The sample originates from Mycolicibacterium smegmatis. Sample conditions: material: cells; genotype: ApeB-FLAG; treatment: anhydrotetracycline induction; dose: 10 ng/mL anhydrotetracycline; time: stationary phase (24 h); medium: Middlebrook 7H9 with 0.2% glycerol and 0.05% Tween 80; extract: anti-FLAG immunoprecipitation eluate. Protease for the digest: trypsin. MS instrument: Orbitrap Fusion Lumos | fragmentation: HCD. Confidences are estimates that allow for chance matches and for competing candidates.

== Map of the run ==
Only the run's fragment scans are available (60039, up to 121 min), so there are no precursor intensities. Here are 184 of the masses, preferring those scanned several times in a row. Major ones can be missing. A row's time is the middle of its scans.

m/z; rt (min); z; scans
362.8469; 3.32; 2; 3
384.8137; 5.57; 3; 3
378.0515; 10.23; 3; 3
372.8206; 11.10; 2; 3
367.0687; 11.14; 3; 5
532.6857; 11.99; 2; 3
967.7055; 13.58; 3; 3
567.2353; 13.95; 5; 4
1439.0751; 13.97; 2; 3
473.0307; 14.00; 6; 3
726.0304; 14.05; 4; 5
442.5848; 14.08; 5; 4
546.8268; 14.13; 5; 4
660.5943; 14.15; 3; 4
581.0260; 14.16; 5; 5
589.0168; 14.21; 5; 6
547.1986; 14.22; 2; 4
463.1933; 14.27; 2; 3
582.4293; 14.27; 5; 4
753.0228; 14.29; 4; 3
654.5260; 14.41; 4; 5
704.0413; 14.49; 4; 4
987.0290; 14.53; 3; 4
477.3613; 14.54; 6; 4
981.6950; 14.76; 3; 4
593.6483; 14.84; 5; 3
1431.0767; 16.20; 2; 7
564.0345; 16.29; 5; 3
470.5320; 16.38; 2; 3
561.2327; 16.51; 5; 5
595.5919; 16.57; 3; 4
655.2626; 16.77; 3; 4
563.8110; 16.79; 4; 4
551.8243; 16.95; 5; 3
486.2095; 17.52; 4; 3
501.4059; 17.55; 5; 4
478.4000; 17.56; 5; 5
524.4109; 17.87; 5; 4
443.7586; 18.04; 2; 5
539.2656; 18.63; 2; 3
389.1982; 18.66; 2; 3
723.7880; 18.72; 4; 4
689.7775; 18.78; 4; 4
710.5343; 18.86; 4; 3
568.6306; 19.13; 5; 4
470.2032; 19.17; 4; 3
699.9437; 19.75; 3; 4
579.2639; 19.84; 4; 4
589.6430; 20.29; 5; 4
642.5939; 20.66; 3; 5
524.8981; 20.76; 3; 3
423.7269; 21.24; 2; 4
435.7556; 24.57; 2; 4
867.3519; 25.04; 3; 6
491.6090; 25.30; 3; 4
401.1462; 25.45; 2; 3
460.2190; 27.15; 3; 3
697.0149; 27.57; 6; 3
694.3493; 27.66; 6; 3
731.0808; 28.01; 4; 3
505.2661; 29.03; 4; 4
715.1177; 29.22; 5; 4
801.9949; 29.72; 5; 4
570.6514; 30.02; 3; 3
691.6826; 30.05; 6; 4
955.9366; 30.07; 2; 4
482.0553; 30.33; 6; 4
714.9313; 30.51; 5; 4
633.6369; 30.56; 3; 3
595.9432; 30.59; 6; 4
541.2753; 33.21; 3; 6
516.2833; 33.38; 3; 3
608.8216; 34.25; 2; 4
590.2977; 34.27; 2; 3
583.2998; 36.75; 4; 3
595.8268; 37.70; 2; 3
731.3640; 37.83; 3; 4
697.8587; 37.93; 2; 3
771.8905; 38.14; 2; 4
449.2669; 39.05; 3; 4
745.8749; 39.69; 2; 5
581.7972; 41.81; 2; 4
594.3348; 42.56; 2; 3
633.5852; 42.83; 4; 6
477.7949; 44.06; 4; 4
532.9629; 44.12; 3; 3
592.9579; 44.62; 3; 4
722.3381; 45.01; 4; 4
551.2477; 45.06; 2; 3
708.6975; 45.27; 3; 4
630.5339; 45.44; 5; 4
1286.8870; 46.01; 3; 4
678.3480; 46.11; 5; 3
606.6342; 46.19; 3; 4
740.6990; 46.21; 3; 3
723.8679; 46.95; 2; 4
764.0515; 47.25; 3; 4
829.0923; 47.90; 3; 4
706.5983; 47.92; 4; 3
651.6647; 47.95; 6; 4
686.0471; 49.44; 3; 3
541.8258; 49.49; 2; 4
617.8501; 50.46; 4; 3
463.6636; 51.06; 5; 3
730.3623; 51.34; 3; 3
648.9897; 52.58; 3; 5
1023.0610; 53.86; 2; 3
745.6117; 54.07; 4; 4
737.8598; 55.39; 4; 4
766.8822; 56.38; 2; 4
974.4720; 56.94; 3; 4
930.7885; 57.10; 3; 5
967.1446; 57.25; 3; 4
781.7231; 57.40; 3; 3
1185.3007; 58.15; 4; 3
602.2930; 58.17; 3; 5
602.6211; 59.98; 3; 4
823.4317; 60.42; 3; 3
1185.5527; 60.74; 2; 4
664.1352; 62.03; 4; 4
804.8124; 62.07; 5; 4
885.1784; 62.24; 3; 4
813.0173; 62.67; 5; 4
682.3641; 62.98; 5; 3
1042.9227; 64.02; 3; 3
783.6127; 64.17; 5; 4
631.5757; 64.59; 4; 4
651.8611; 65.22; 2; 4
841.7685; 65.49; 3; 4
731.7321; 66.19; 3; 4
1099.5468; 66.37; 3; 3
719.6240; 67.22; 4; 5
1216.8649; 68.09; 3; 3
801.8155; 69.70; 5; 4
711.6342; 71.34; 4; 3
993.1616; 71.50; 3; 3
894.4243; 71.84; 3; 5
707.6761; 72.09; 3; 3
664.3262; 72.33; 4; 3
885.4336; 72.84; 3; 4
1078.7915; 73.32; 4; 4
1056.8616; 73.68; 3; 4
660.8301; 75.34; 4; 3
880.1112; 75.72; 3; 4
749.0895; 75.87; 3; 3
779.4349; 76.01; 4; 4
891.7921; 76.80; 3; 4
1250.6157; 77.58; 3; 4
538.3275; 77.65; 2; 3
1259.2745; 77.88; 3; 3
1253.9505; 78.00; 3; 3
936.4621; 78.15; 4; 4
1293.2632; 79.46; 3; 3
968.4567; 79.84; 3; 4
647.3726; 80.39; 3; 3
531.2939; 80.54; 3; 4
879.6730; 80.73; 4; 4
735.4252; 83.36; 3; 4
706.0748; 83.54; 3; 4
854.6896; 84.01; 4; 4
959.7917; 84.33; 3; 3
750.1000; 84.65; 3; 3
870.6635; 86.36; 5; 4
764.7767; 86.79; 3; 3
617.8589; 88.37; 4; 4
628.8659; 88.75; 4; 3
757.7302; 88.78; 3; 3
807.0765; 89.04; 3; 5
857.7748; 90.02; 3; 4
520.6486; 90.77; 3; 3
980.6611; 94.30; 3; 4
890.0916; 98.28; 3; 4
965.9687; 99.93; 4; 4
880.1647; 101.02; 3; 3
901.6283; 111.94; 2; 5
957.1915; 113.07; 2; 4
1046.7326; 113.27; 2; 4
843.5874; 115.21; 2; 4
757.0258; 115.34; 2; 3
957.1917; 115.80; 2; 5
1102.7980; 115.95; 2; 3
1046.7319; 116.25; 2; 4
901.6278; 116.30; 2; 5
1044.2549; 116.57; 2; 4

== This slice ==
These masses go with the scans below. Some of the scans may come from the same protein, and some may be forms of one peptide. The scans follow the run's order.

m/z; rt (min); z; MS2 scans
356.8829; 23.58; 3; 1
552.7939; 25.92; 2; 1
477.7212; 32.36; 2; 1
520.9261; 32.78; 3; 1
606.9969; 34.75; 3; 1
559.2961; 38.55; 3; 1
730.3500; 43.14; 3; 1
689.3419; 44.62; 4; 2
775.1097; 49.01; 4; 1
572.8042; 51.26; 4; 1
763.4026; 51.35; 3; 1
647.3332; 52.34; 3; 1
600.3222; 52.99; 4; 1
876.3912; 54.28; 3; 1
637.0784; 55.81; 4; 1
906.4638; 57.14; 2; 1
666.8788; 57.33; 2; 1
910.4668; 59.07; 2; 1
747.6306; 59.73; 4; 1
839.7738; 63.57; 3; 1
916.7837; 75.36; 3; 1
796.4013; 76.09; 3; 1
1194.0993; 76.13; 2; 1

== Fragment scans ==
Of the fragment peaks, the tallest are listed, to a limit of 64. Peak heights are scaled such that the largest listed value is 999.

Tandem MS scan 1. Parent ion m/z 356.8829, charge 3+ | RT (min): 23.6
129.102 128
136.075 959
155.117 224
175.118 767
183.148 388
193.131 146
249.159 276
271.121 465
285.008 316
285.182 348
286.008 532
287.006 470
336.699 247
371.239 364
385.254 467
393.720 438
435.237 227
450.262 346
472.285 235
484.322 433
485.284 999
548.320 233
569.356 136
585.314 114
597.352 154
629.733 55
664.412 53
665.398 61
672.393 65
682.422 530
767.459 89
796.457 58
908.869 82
Ranking:
1. VMRPLSPLR - 0.99
Peak annotations: 485.284 = y(8)++ | 175.118 = y(1) | 682.422 = y(6) | 385.254 = y(3) | 472.285 = y(4) | 597.352 = b(5) | 193.131 = y(3)++ | 569.356 = a(5) | 665.398 = y(6)-NH3 | 664.412 = y(6)-H2O

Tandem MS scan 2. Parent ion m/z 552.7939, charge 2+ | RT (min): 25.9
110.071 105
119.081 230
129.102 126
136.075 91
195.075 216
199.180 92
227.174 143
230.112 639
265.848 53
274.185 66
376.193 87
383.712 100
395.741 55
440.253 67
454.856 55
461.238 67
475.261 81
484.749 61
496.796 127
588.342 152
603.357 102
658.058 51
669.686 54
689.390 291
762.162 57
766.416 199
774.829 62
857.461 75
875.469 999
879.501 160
Ranking:
1. TQWTNTVVR - 0.90
Peak annotations: 875.469 = y(7) | 230.112 = b(2) | 689.390 = y(6) | 588.342 = y(5) | 857.461 = y(7)-H2O | 274.185 = y(2)
Another precursor seems to contribute: LLIYKVSNR, 2+, precursor 553.34. Ions: 227.174 = b(2) | 376.193 = y(3) | 475.261 = y(4) | 603.357 = y(5) | 766.416 = y(6) | 879.501 = y(7)

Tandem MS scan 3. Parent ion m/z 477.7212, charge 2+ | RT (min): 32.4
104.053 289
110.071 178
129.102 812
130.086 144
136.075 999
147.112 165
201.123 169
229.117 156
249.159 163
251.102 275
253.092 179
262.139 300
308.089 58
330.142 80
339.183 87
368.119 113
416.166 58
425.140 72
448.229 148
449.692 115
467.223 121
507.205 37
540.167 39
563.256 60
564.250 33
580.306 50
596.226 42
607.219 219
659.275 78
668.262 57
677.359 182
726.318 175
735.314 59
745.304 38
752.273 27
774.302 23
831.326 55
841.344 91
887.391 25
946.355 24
Ranking:
1. IDYDWSR - 0.75
Peak annotations: 136.075 = immonium Y | 726.318 = y(5) | 201.123 = a(2) | 229.117 = b(2) | 448.229 = y(3) | 841.344 = y(6) | 563.256 = y(4) | 507.205 = b(4)

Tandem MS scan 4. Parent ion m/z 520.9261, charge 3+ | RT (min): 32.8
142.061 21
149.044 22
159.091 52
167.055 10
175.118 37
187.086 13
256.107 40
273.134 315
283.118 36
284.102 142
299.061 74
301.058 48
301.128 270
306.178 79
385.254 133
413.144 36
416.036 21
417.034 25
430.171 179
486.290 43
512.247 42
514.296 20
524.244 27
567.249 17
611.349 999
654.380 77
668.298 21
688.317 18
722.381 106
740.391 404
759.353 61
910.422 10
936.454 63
Ranking:
1. EGLTLHEITYNDR - 0.90
Peak annotations: 175.118 = y(1) | 524.244 = y(8)++ | 668.298 = y(5) | 567.249 = y(4) | 910.422 = y(7)
Another precursor seems to contribute: NWEPEPLR, 2+, precursor 520.76. Ions: 301.128 = b(2) | 385.254 = y(3) | 430.171 = b(3) | 514.296 = y(4) | 611.349 = y(5) | 740.391 = y(6)

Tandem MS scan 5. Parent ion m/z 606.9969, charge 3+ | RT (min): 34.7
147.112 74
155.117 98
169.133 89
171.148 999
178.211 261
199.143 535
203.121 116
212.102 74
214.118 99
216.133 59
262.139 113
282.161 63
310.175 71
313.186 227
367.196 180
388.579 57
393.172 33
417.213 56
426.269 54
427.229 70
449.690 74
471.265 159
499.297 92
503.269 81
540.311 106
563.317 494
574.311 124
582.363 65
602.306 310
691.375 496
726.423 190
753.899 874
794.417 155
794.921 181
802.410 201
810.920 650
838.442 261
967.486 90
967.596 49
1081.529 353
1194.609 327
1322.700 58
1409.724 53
Ranking:
1. VVNPSKLNEFGAPVGYK - 0.99
Peak annotations: 171.148 = a(2) | 753.899 = y(14)++ | 810.920 = y(15)++ | 199.143 = b(2) | 691.375 = y(7) | 563.317 = y(5) | 1081.529 = y(10) | 1194.609 = y(11) | 838.442 = y(8) | 313.186 = b(3) | 802.410 = y(15)-NH3++ | 367.196 = y(3) | 540.311 = int PSKLN | 214.118 = int VN | 967.486 = y(9) | 212.102 = int NP | 147.112 = y(1) | 310.175 = y(2) | 427.229 = int NPSK | 282.161 = y(5)++ | 216.133 = int SK | 1322.700 = y(12) | 417.213 = int PVGY | 426.269 = int PSKL | 1409.724 = y(13)

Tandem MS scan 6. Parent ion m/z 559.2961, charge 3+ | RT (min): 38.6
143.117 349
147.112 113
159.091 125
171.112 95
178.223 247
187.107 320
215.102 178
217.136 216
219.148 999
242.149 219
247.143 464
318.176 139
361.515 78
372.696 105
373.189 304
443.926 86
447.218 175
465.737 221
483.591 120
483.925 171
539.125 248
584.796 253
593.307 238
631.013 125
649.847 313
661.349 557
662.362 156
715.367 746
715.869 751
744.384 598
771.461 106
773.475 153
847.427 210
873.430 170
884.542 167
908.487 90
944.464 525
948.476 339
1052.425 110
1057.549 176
Ranking:
1. FVMIQLAEPEKNEK - 0.99
Peak annotations: 219.148 = a(2) | 715.869 = y(12)++ M+1 | 715.367 = y(12)++ | 744.384 = y(6) | 944.464 = y(8) | 247.143 = b(2) | 649.847 = y(11)++ | 373.189 = int MIQ | 584.796 = y(10)-NH3++ | 593.307 = y(10)++ | 242.149 = int IQ | 1057.549 = y(9) | 873.430 = y(7) | 147.112 = y(1) | 372.696 = y(6)++
Another precursor seems to contribute: GLTWTIEGNK, 2+, precursor 559.80. Ions: 171.112 = b(2) | 318.176 = y(3) | 447.218 = y(4) | 661.349 = y(6) | 847.427 = y(7) | 948.476 = y(8)

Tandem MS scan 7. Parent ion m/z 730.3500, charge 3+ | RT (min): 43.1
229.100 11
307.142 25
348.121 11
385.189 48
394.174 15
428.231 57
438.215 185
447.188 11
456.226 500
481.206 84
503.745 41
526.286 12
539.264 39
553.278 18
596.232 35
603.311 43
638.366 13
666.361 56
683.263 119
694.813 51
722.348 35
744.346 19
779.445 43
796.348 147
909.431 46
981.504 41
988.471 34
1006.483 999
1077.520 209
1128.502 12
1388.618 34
Ranking:
1. AALSEMVVPYGDSSPTHWNK - 0.60
Peak annotations: 694.813 = y(12)++ | 1388.618 = y(12) | 744.346 = y(13)++ | 1128.502 = y(10)

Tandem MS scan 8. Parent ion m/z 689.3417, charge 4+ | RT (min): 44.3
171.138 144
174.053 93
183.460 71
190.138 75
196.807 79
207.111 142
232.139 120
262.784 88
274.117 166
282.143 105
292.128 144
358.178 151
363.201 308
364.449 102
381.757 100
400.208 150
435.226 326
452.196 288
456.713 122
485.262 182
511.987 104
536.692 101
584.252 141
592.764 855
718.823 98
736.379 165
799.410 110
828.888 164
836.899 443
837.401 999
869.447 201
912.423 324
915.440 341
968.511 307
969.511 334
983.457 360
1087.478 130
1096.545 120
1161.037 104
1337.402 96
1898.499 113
Ranking:
1. LKPVGFFDGNPALDVPPSPPAAC[Carbamidomethyl]HNH - 0.60
Peak annotations: 592.764 = y(11)++ | 452.196 = y(8)++ | 736.379 = b(14)++ | 584.252 = y(11)-NH3++ | 1087.478 = y(10) | 282.143 = int PPS
Another precursor seems to contribute: RDGDQILAVIAGSAVNHDGR, 3+, precursor 688.69. Ions: 232.139 = y(2) | 869.447 = b(8) | 912.423 = y(9) | 968.511 = b(9) | 983.457 = y(10) | 1096.545 = y(11)

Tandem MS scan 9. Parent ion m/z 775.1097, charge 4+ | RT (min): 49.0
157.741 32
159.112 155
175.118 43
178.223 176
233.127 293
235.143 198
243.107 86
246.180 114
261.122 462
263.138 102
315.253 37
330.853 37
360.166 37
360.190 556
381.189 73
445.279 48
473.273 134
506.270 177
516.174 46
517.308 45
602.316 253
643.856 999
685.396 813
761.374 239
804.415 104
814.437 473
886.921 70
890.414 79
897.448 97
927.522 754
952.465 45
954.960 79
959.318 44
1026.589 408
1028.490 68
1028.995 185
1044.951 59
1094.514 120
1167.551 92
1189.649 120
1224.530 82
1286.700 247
Ranking:
1. AGNYTEQFMFDADNRPAFTEFRQDVK - 0.90
Peak annotations: 246.180 = y(2) | 804.415 = y(13)++ | 897.448 = y(15)++ | 1167.551 = y(19)++ | 243.107 = b(3) | 954.960 = y(16)++ | 1028.490 = y(17)++
Another precursor seems to contribute: YVPYVIEPAAGLTR, 2+, precursor 774.93. Ions: 175.118 = y(1) | 263.138 = b(2) | 360.190 = b(3) | 517.308 = y(5) | 685.396 = y(7) | 814.437 = y(8) | 927.522 = y(9) | 1026.589 = y(10) | 1189.649 = y(11) | 1286.700 = y(12)

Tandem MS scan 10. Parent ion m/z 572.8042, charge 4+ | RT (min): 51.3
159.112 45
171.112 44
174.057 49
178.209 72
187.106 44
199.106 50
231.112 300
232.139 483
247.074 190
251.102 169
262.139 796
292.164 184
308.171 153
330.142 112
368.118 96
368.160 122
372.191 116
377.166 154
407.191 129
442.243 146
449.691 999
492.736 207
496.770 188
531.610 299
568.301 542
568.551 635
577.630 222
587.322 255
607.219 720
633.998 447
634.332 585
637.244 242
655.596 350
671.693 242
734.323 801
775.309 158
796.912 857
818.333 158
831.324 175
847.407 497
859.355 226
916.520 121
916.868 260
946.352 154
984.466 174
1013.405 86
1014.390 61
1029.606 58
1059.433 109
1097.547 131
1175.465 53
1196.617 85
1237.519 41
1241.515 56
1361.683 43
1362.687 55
Ranking:
1. QFLAVHPEAVVLHLGC[Carbamidomethyl]GLDGR - 0.90
Peak annotations: 796.912 = y(15)++ | 734.323 = y(7) | 568.551 = precursor-NH3++++ | 634.332 = y(18)+++ M+1 | 568.301 = precursor-H2O++++ | 847.407 = y(8) | 232.139 = y(2) | 633.998 = y(18)+++ | 531.610 = y(15)+++ | 587.322 = b(11)-H2O++ | 671.693 = y(19)+++ | 492.736 = y(9)++ | 984.466 = y(9) | 308.171 = int AVH | 442.243 = b(4)-H2O | 1097.547 = y(10) | 372.191 = b(3)-NH3 | 330.142 = y(3)-NH3 | 1196.617 = y(11) | 171.112 = int AV

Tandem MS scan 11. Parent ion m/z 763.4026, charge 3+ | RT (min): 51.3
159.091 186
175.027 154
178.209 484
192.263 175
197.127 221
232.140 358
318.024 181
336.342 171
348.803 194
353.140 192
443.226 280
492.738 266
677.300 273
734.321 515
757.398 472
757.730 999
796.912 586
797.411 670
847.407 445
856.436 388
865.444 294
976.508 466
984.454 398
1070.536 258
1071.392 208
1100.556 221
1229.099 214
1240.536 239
Same neutral mass as scan 10, in a different charge state and at about the same time. Recurring here: that scan's y(2), y(7), y(8), y(9), y(9)++ and y(15)++.
Ranking:
1. QFLAVHPEAVVLHLGC[Carbamidomethyl]GLDGR - 0.90
Peak annotations: 757.730 = precursor-NH3+++ | 797.411 = y(15)++ M+1 | 796.912 = y(15)++ | 734.321 = y(7) | 757.398 = precursor-H2O+++ | 847.407 = y(8) | 984.454 = y(9) | 856.436 = y(16)-H2O++ | 232.140 = y(2) | 865.444 = y(16)++ | 443.226 = b(4)-NH3 | 677.300 = y(6) | 492.738 = y(9)++

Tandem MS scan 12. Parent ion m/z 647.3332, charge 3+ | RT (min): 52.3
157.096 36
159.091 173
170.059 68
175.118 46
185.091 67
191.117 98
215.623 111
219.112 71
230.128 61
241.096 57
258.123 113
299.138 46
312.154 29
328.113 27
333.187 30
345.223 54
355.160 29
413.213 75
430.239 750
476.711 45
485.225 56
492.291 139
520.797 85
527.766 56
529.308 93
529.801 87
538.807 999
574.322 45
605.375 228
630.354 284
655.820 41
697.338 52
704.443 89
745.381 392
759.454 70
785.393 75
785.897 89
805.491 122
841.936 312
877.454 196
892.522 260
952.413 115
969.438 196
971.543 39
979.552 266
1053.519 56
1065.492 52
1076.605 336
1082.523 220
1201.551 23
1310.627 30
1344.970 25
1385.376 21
Ranking:
1. WAIDRPDDILDTVPGTR - 0.99
Peak annotations: 430.239 = y(4) | 745.381 = y(7) | 841.936 = y(15)++ | 630.354 = y(6) | 1082.523 = b(9) | 877.454 = y(16)++ | 969.438 = b(8) | 159.091 = immonium W | 952.413 = b(8)-NH3 | 258.123 = b(2) | 215.623 = y(4)++ | 529.308 = y(5) | 785.897 = y(14)++ M+1 | 785.393 = y(14)++ | 413.213 = y(4)-NH3 | 230.128 = a(2) | 485.225 = b(8)++ | 697.338 = b(12)-H2O++ | 1065.492 = b(9)-NH3 | 175.118 = y(1) | 476.711 = b(8)-NH3++ | 655.820 = b(11)++ | 971.543 = y(9) | 333.187 = y(3) | 1310.627 = b(11) | 328.113 = int PDD
Another precursor seems to contribute: FAPSSTVLFLGR, 2+, precursor 647.86. Ions: 219.112 = b(2) | 345.223 = y(3) | 492.291 = y(4) | 605.375 = y(5) | 704.443 = y(6) | 805.491 = y(7) | 892.522 = y(8) | 979.552 = y(9) | 1076.605 = y(10)

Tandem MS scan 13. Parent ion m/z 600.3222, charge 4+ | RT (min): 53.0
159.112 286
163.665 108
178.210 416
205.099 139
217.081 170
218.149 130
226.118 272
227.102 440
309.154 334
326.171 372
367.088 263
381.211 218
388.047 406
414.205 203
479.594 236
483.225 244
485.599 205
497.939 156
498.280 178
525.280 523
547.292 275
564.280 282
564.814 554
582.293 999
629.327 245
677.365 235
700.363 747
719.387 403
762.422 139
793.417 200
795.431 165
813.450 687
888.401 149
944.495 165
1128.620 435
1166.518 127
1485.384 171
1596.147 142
Ranking:
1. TDKLKVDLSGAPQTMLATFYAK - 0.90
Peak annotations: 700.363 = y(6) | 813.450 = y(7) | 564.814 = b(11)++ | 1128.620 = b(11) | 719.387 = b(14)-NH3++ | 226.118 = int GAP | 629.327 = y(5) | 483.225 = int ATFY | 677.365 = b(13)++ | 381.211 = y(3) | 485.599 = b(14)+++ | 793.417 = b(15)++ | 217.081 = b(2) | 795.431 = y(7)-H2O | 944.495 = y(8) | 218.149 = y(2)

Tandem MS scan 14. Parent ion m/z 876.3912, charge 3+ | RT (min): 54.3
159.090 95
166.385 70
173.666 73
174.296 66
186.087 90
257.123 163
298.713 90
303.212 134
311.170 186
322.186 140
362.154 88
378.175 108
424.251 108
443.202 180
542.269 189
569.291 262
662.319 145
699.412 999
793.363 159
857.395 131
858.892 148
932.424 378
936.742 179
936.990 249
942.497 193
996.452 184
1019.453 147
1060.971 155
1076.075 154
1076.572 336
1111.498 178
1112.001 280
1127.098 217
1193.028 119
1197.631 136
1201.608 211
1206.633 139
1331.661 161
Relative to scan 9, the neutral mass is about 470.26 Da lighter. Shifted by that mass, divided by the ion's charge: scan 9's y(13)++ to 569.291 (y(9)++ here), y(15)++ to 662.319 (y(11)++ here), y(17)++ to 793.363 (y(13)++ here), y(19)++ to 932.424 (y(15)++ here).
Ranking:
1. AGNYTEQFMFDADNRPAFTEFR - 0.90
Peak annotations: 932.424 = y(15)++ | 1112.001 = y(18)++ M+1 | 569.291 = y(9)++ | 996.452 = y(16)++ | 1111.498 = y(18)++ | 793.363 = y(13)++ | 1060.971 = y(17)++ | 858.892 = y(14)++ | 662.319 = y(11)++ | 322.186 = y(2) | 1193.028 = y(19)++
Another precursor seems to contribute: AGQWVADQYASATGPVNIVQLEGTTGADPAIDRK, 4+, precursor 875.69. Ions: 257.123 = b(3) | 303.212 = y(2) | 443.202 = b(4) | 542.269 = b(5) | 699.412 = y(6) | 942.497 = y(9) | 1019.453 = b(9) | 1201.608 = y(12)

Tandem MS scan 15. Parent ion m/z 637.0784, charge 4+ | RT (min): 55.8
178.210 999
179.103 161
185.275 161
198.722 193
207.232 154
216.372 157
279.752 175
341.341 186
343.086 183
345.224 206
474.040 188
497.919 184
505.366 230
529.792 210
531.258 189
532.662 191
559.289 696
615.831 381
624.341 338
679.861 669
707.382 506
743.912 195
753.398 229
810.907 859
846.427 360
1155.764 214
Ranking:
1. RVVDRFGTGELQFDAFNTFGIR - 0.90
Peak annotations: 810.907 = b(14)++ | 559.289 = b(10)++ | 679.861 = b(12)++ | 707.382 = y(6) | 615.831 = b(11)++ | 846.427 = b(15)++ | 753.398 = b(13)++ | 345.224 = y(3)

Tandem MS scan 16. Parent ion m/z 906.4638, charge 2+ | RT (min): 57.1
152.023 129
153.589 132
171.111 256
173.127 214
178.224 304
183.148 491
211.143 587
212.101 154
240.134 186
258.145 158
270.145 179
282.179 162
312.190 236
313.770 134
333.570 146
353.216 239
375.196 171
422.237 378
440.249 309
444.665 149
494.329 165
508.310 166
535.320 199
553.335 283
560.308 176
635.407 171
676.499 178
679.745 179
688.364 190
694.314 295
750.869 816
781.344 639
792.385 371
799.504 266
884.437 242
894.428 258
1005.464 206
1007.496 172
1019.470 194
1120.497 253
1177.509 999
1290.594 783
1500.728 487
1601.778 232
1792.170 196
Ranking:
1. LPTPILGDDMAAEIAER - 0.99
Peak annotations: 1177.509 = y(11) | 750.869 = y(14)++ | 1290.594 = y(12) | 211.143 = b(2) | 183.148 = a(2) | 1500.728 = y(14) | 792.385 = y(15)-H2O++ | 171.111 = int LG | 1120.497 = y(10) | 312.190 = b(3) | 1601.778 = y(15) | 1005.464 = y(9) | 688.364 = y(6) | 635.407 = b(6) | 375.196 = y(3)

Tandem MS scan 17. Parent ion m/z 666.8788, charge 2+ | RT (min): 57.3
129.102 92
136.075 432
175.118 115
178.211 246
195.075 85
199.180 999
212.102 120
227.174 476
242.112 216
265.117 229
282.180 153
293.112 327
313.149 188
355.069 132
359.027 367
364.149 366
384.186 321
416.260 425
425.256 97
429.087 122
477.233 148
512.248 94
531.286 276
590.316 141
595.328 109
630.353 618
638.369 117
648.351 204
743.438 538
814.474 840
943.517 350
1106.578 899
Ranking:
1. LIYEAIVDLGAR - 0.99
Peak annotations: 199.180 = a(2) | 1106.578 = y(10) | 814.474 = y(8) | 630.353 = y(6) | 743.438 = y(7) | 227.174 = b(2) | 136.075 = immonium Y | 416.260 = y(4) | 364.149 = int YEA | 943.517 = y(9) | 293.112 = int YE | 531.286 = y(5) | 265.117 = int YE-CO | 477.233 = int IYEA | 590.316 = b(5) | 175.118 = y(1)

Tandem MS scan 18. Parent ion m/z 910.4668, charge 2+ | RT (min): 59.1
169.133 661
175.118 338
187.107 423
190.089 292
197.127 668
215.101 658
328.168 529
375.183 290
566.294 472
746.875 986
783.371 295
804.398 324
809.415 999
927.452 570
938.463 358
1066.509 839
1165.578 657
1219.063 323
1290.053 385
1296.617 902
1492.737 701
Ranking:
1. DVIPVMVQEGSVIYDR - 0.99
Peak annotations: 809.415 = y(7) | 746.875 = y(13)++ | 1296.617 = y(11) | 1066.509 = y(9) | 1492.737 = y(13) | 197.127 = int PV | 169.133 = int PV-CO | 215.101 = b(2) | 1165.578 = y(10) | 328.168 = int PVM | 566.294 = y(4) | 187.107 = a(2) | 938.463 = y(8) | 175.118 = y(1)

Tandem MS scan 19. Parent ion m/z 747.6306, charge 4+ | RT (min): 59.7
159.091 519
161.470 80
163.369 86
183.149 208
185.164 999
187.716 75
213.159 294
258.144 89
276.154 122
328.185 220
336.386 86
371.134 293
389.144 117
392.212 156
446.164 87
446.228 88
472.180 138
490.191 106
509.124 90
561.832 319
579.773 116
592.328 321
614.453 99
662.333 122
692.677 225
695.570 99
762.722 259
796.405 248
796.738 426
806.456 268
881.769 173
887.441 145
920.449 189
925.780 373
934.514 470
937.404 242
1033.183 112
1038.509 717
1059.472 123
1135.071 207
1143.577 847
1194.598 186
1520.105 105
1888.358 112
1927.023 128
Ranking:
1. VIDSWTPIPGRFPSYLVEHMTGVEEK - 0.90
Peak annotations: 185.164 = a(2) | 1143.577 = y(20)++ | 1038.509 = y(18)++ | 159.091 = immonium W | 796.738 = y(21)+++ M+1 | 925.780 = y(24)+++ | 213.159 = b(2) | 371.134 = int DSW-H2O | 762.722 = y(20)+++ | 796.405 = y(21)+++ | 692.677 = y(18)+++ | 328.185 = b(3) | 1135.071 = y(20)-NH3++ | 887.441 = y(23)+++ | 1059.472 = y(9) | 276.154 = y(2) | 662.333 = y(6) | 389.144 = int DSW | 579.773 = y(10)++ | 490.191 = int DSWT | 258.144 = y(2)-H2O

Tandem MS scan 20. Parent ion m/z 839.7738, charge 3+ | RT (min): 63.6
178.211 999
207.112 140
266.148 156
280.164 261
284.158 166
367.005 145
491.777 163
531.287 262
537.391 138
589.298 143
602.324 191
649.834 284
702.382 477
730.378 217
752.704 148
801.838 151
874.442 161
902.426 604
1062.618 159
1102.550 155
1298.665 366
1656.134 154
Ranking: none found

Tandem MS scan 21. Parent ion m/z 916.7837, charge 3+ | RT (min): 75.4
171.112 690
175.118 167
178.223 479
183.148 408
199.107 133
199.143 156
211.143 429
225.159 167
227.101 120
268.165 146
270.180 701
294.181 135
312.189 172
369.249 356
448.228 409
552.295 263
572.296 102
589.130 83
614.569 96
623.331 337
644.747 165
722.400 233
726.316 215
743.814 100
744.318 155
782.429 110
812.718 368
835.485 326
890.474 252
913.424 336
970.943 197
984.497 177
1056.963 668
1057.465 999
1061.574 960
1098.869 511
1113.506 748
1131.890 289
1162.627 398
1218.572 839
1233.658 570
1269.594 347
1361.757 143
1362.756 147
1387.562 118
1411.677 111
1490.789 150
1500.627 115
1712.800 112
Ranking:
1. LPTPILGDDMAAEIAERIDYDWSR via the M+1 peak - 0.90
Peak annotations: 1057.465 = y(18)++ M+1 | 1218.572 = y(21)++ | 1113.506 = y(19)++ | 1056.963 = y(18)++ | 211.143 = b(2) | 448.228 = y(3) | 183.148 = a(2) | 812.718 = y(21)+++ | 913.424 = y(15)++ | 726.316 = y(5) | 970.943 = y(16)++ | 312.189 = b(3) | 175.118 = y(1) | 294.181 = b(3)-H2O

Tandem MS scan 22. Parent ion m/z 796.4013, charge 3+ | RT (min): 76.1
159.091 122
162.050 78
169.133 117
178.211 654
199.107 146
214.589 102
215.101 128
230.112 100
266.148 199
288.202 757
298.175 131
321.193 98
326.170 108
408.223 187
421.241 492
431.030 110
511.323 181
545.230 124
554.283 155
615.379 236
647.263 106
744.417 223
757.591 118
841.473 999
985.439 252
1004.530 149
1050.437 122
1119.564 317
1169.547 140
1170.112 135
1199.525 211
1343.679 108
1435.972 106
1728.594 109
Ranking:
1. LAPGPGVEWFDVDYPEVIDLR - 0.90
Peak annotations: 841.473 = y(7) | 288.202 = y(2) | 421.241 = y(7)++ | 1119.564 = y(9) | 615.379 = y(5) | 744.417 = y(6) | 408.223 = int PGPGV | 1004.530 = y(8) | 1169.547 = b(11) | 215.101 = int DV | 159.091 = immonium W | 326.170 = int PEV | 321.193 = b(4)-H2O

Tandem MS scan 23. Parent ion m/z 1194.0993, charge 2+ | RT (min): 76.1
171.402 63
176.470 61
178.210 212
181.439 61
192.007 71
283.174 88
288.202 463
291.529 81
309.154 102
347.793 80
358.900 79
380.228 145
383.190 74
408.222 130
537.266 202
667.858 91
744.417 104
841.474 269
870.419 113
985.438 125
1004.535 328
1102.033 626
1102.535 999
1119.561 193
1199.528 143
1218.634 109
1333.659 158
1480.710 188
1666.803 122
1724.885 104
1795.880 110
The same neutral mass as scan 22, at another charge and at about the same time. Shared peaks include scan 22's y(2), y(6), y(7), y(8) and y(9).
Ranking:
1. LAPGPGVEWFDVDYPEVIDLR - 0.99
Peak annotations: 1102.535 = y(9)-NH3 | 1102.033 = y(19)++ | 288.202 = y(2) | 1004.535 = y(8) | 841.474 = y(7) | 537.266 = int PGPGVE | 1119.561 = y(9) | 1480.710 = y(12) | 1333.659 = y(11) | 408.222 = int PGPGV | 1666.803 = y(13) | 1218.634 = y(10) | 744.417 = y(6) | 309.154 = int PGPG | 383.190 = int PGVE

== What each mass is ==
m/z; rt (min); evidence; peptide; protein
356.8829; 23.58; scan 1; VMRPLSPLR; Tetracenomycin polyketide synthesis O-methyltransferase TcmP (A0R698)
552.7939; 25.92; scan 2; TQWTNTVVR; Tetracenomycin polyketide synthesis O-methyltransferase TcmP (A0R698)
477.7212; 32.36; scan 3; IDYDWSR (uncertain); Tetracenomycin polyketide synthesis O-methyltransferase TcmP (A0R698), if the peptide is right
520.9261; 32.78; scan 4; EGLTLHEITYNDR; Amine oxidase (A0QVC5)
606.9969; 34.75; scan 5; VVNPSKLNEFGAPVGYK; Amine oxidase (A0QVC5)
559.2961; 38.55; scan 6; FVMIQLAEPEKNEK; Amine oxidase (A0QVC5)
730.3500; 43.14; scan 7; AALSEMVVPYGDSSPTHWNK (uncertain); Amine oxidase (A0QVC5), if the peptide is right
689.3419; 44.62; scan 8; LKPVGFFDGNPALDVPPSPPAAC[Carbamidomethyl]HNH (uncertain); Amine oxidase (A0QVC5), if the peptide is right
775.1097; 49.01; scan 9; AGNYTEQFMFDADNRPAFTEFRQDVK; Amine oxidase (A0QVC5)
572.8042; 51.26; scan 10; QFLAVHPEAVVLHLGC[Carbamidomethyl]GLDGR; Tetracenomycin polyketide synthesis O-methyltransferase TcmP (A0R698)
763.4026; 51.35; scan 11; QFLAVHPEAVVLHLGC[Carbamidomethyl]GLDGR; Tetracenomycin polyketide synthesis O-methyltransferase TcmP (A0R698)
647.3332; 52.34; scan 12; WAIDRPDDILDTVPGTR; Tetracenomycin polyketide synthesis O-methyltransferase TcmP (A0R698)
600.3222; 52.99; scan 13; TDKLKVDLSGAPQTMLATFYAK; Tetracenomycin polyketide synthesis O-methyltransferase TcmP (A0R698)
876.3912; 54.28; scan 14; AGNYTEQFMFDADNRPAFTEFR; Amine oxidase (A0QVC5)
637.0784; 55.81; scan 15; RVVDRFGTGELQFDAFNTFGIR; Tetracenomycin polyketide synthesis O-methyltransferase TcmP (A0R698)
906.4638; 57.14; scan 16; LPTPILGDDMAAEIAER; Tetracenomycin polyketide synthesis O-methyltransferase TcmP (A0R698)
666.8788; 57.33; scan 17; LIYEAIVDLGAR; Amine oxidase (A0QVC5)
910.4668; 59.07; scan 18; DVIPVMVQEGSVIYDR; Amine oxidase (A0QVC5)
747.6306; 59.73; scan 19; VIDSWTPIPGRFPSYLVEHMTGVEEK; Amine oxidase (A0QVC5)
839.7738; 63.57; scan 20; unlabelled; -
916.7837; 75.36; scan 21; LPTPILGDDMAAEIAERIDYDWSR via the M+1 peak; Tetracenomycin polyketide synthesis O-methyltransferase TcmP (A0R698)
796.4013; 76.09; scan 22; LAPGPGVEWFDVDYPEVIDLR; Tetracenomycin polyketide synthesis O-methyltransferase TcmP (A0R698)
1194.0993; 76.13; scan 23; LAPGPGVEWFDVDYPEVIDLR; Tetracenomycin polyketide synthesis O-methyltransferase TcmP (A0R698)

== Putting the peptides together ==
- Scans 1, 2, 10, 11, 12, 13, 15, 16, 21, 22 and 23: 9 peptides of Tetracenomycin polyketide synthesis O-methyltransferase TcmP (MSMEG_6473, A0R698). These scans cover residues 2-23, 29-52, 76-96, 100-120, 174-204, 212-228 and 254-262 of its 272 residues. Scan 3 may belong here too.
- Scans 4, 5, 6, 9, 14, 17, 18 and 19: 8 peptides of Amine oxidase (MSMEG_2526, A0QVC5). These scans cover residues 48-61, 84-121, 214-239, 273-285, 518-534 and 539-554 of its 657 residues. Scans 7 and 8 may belong here too.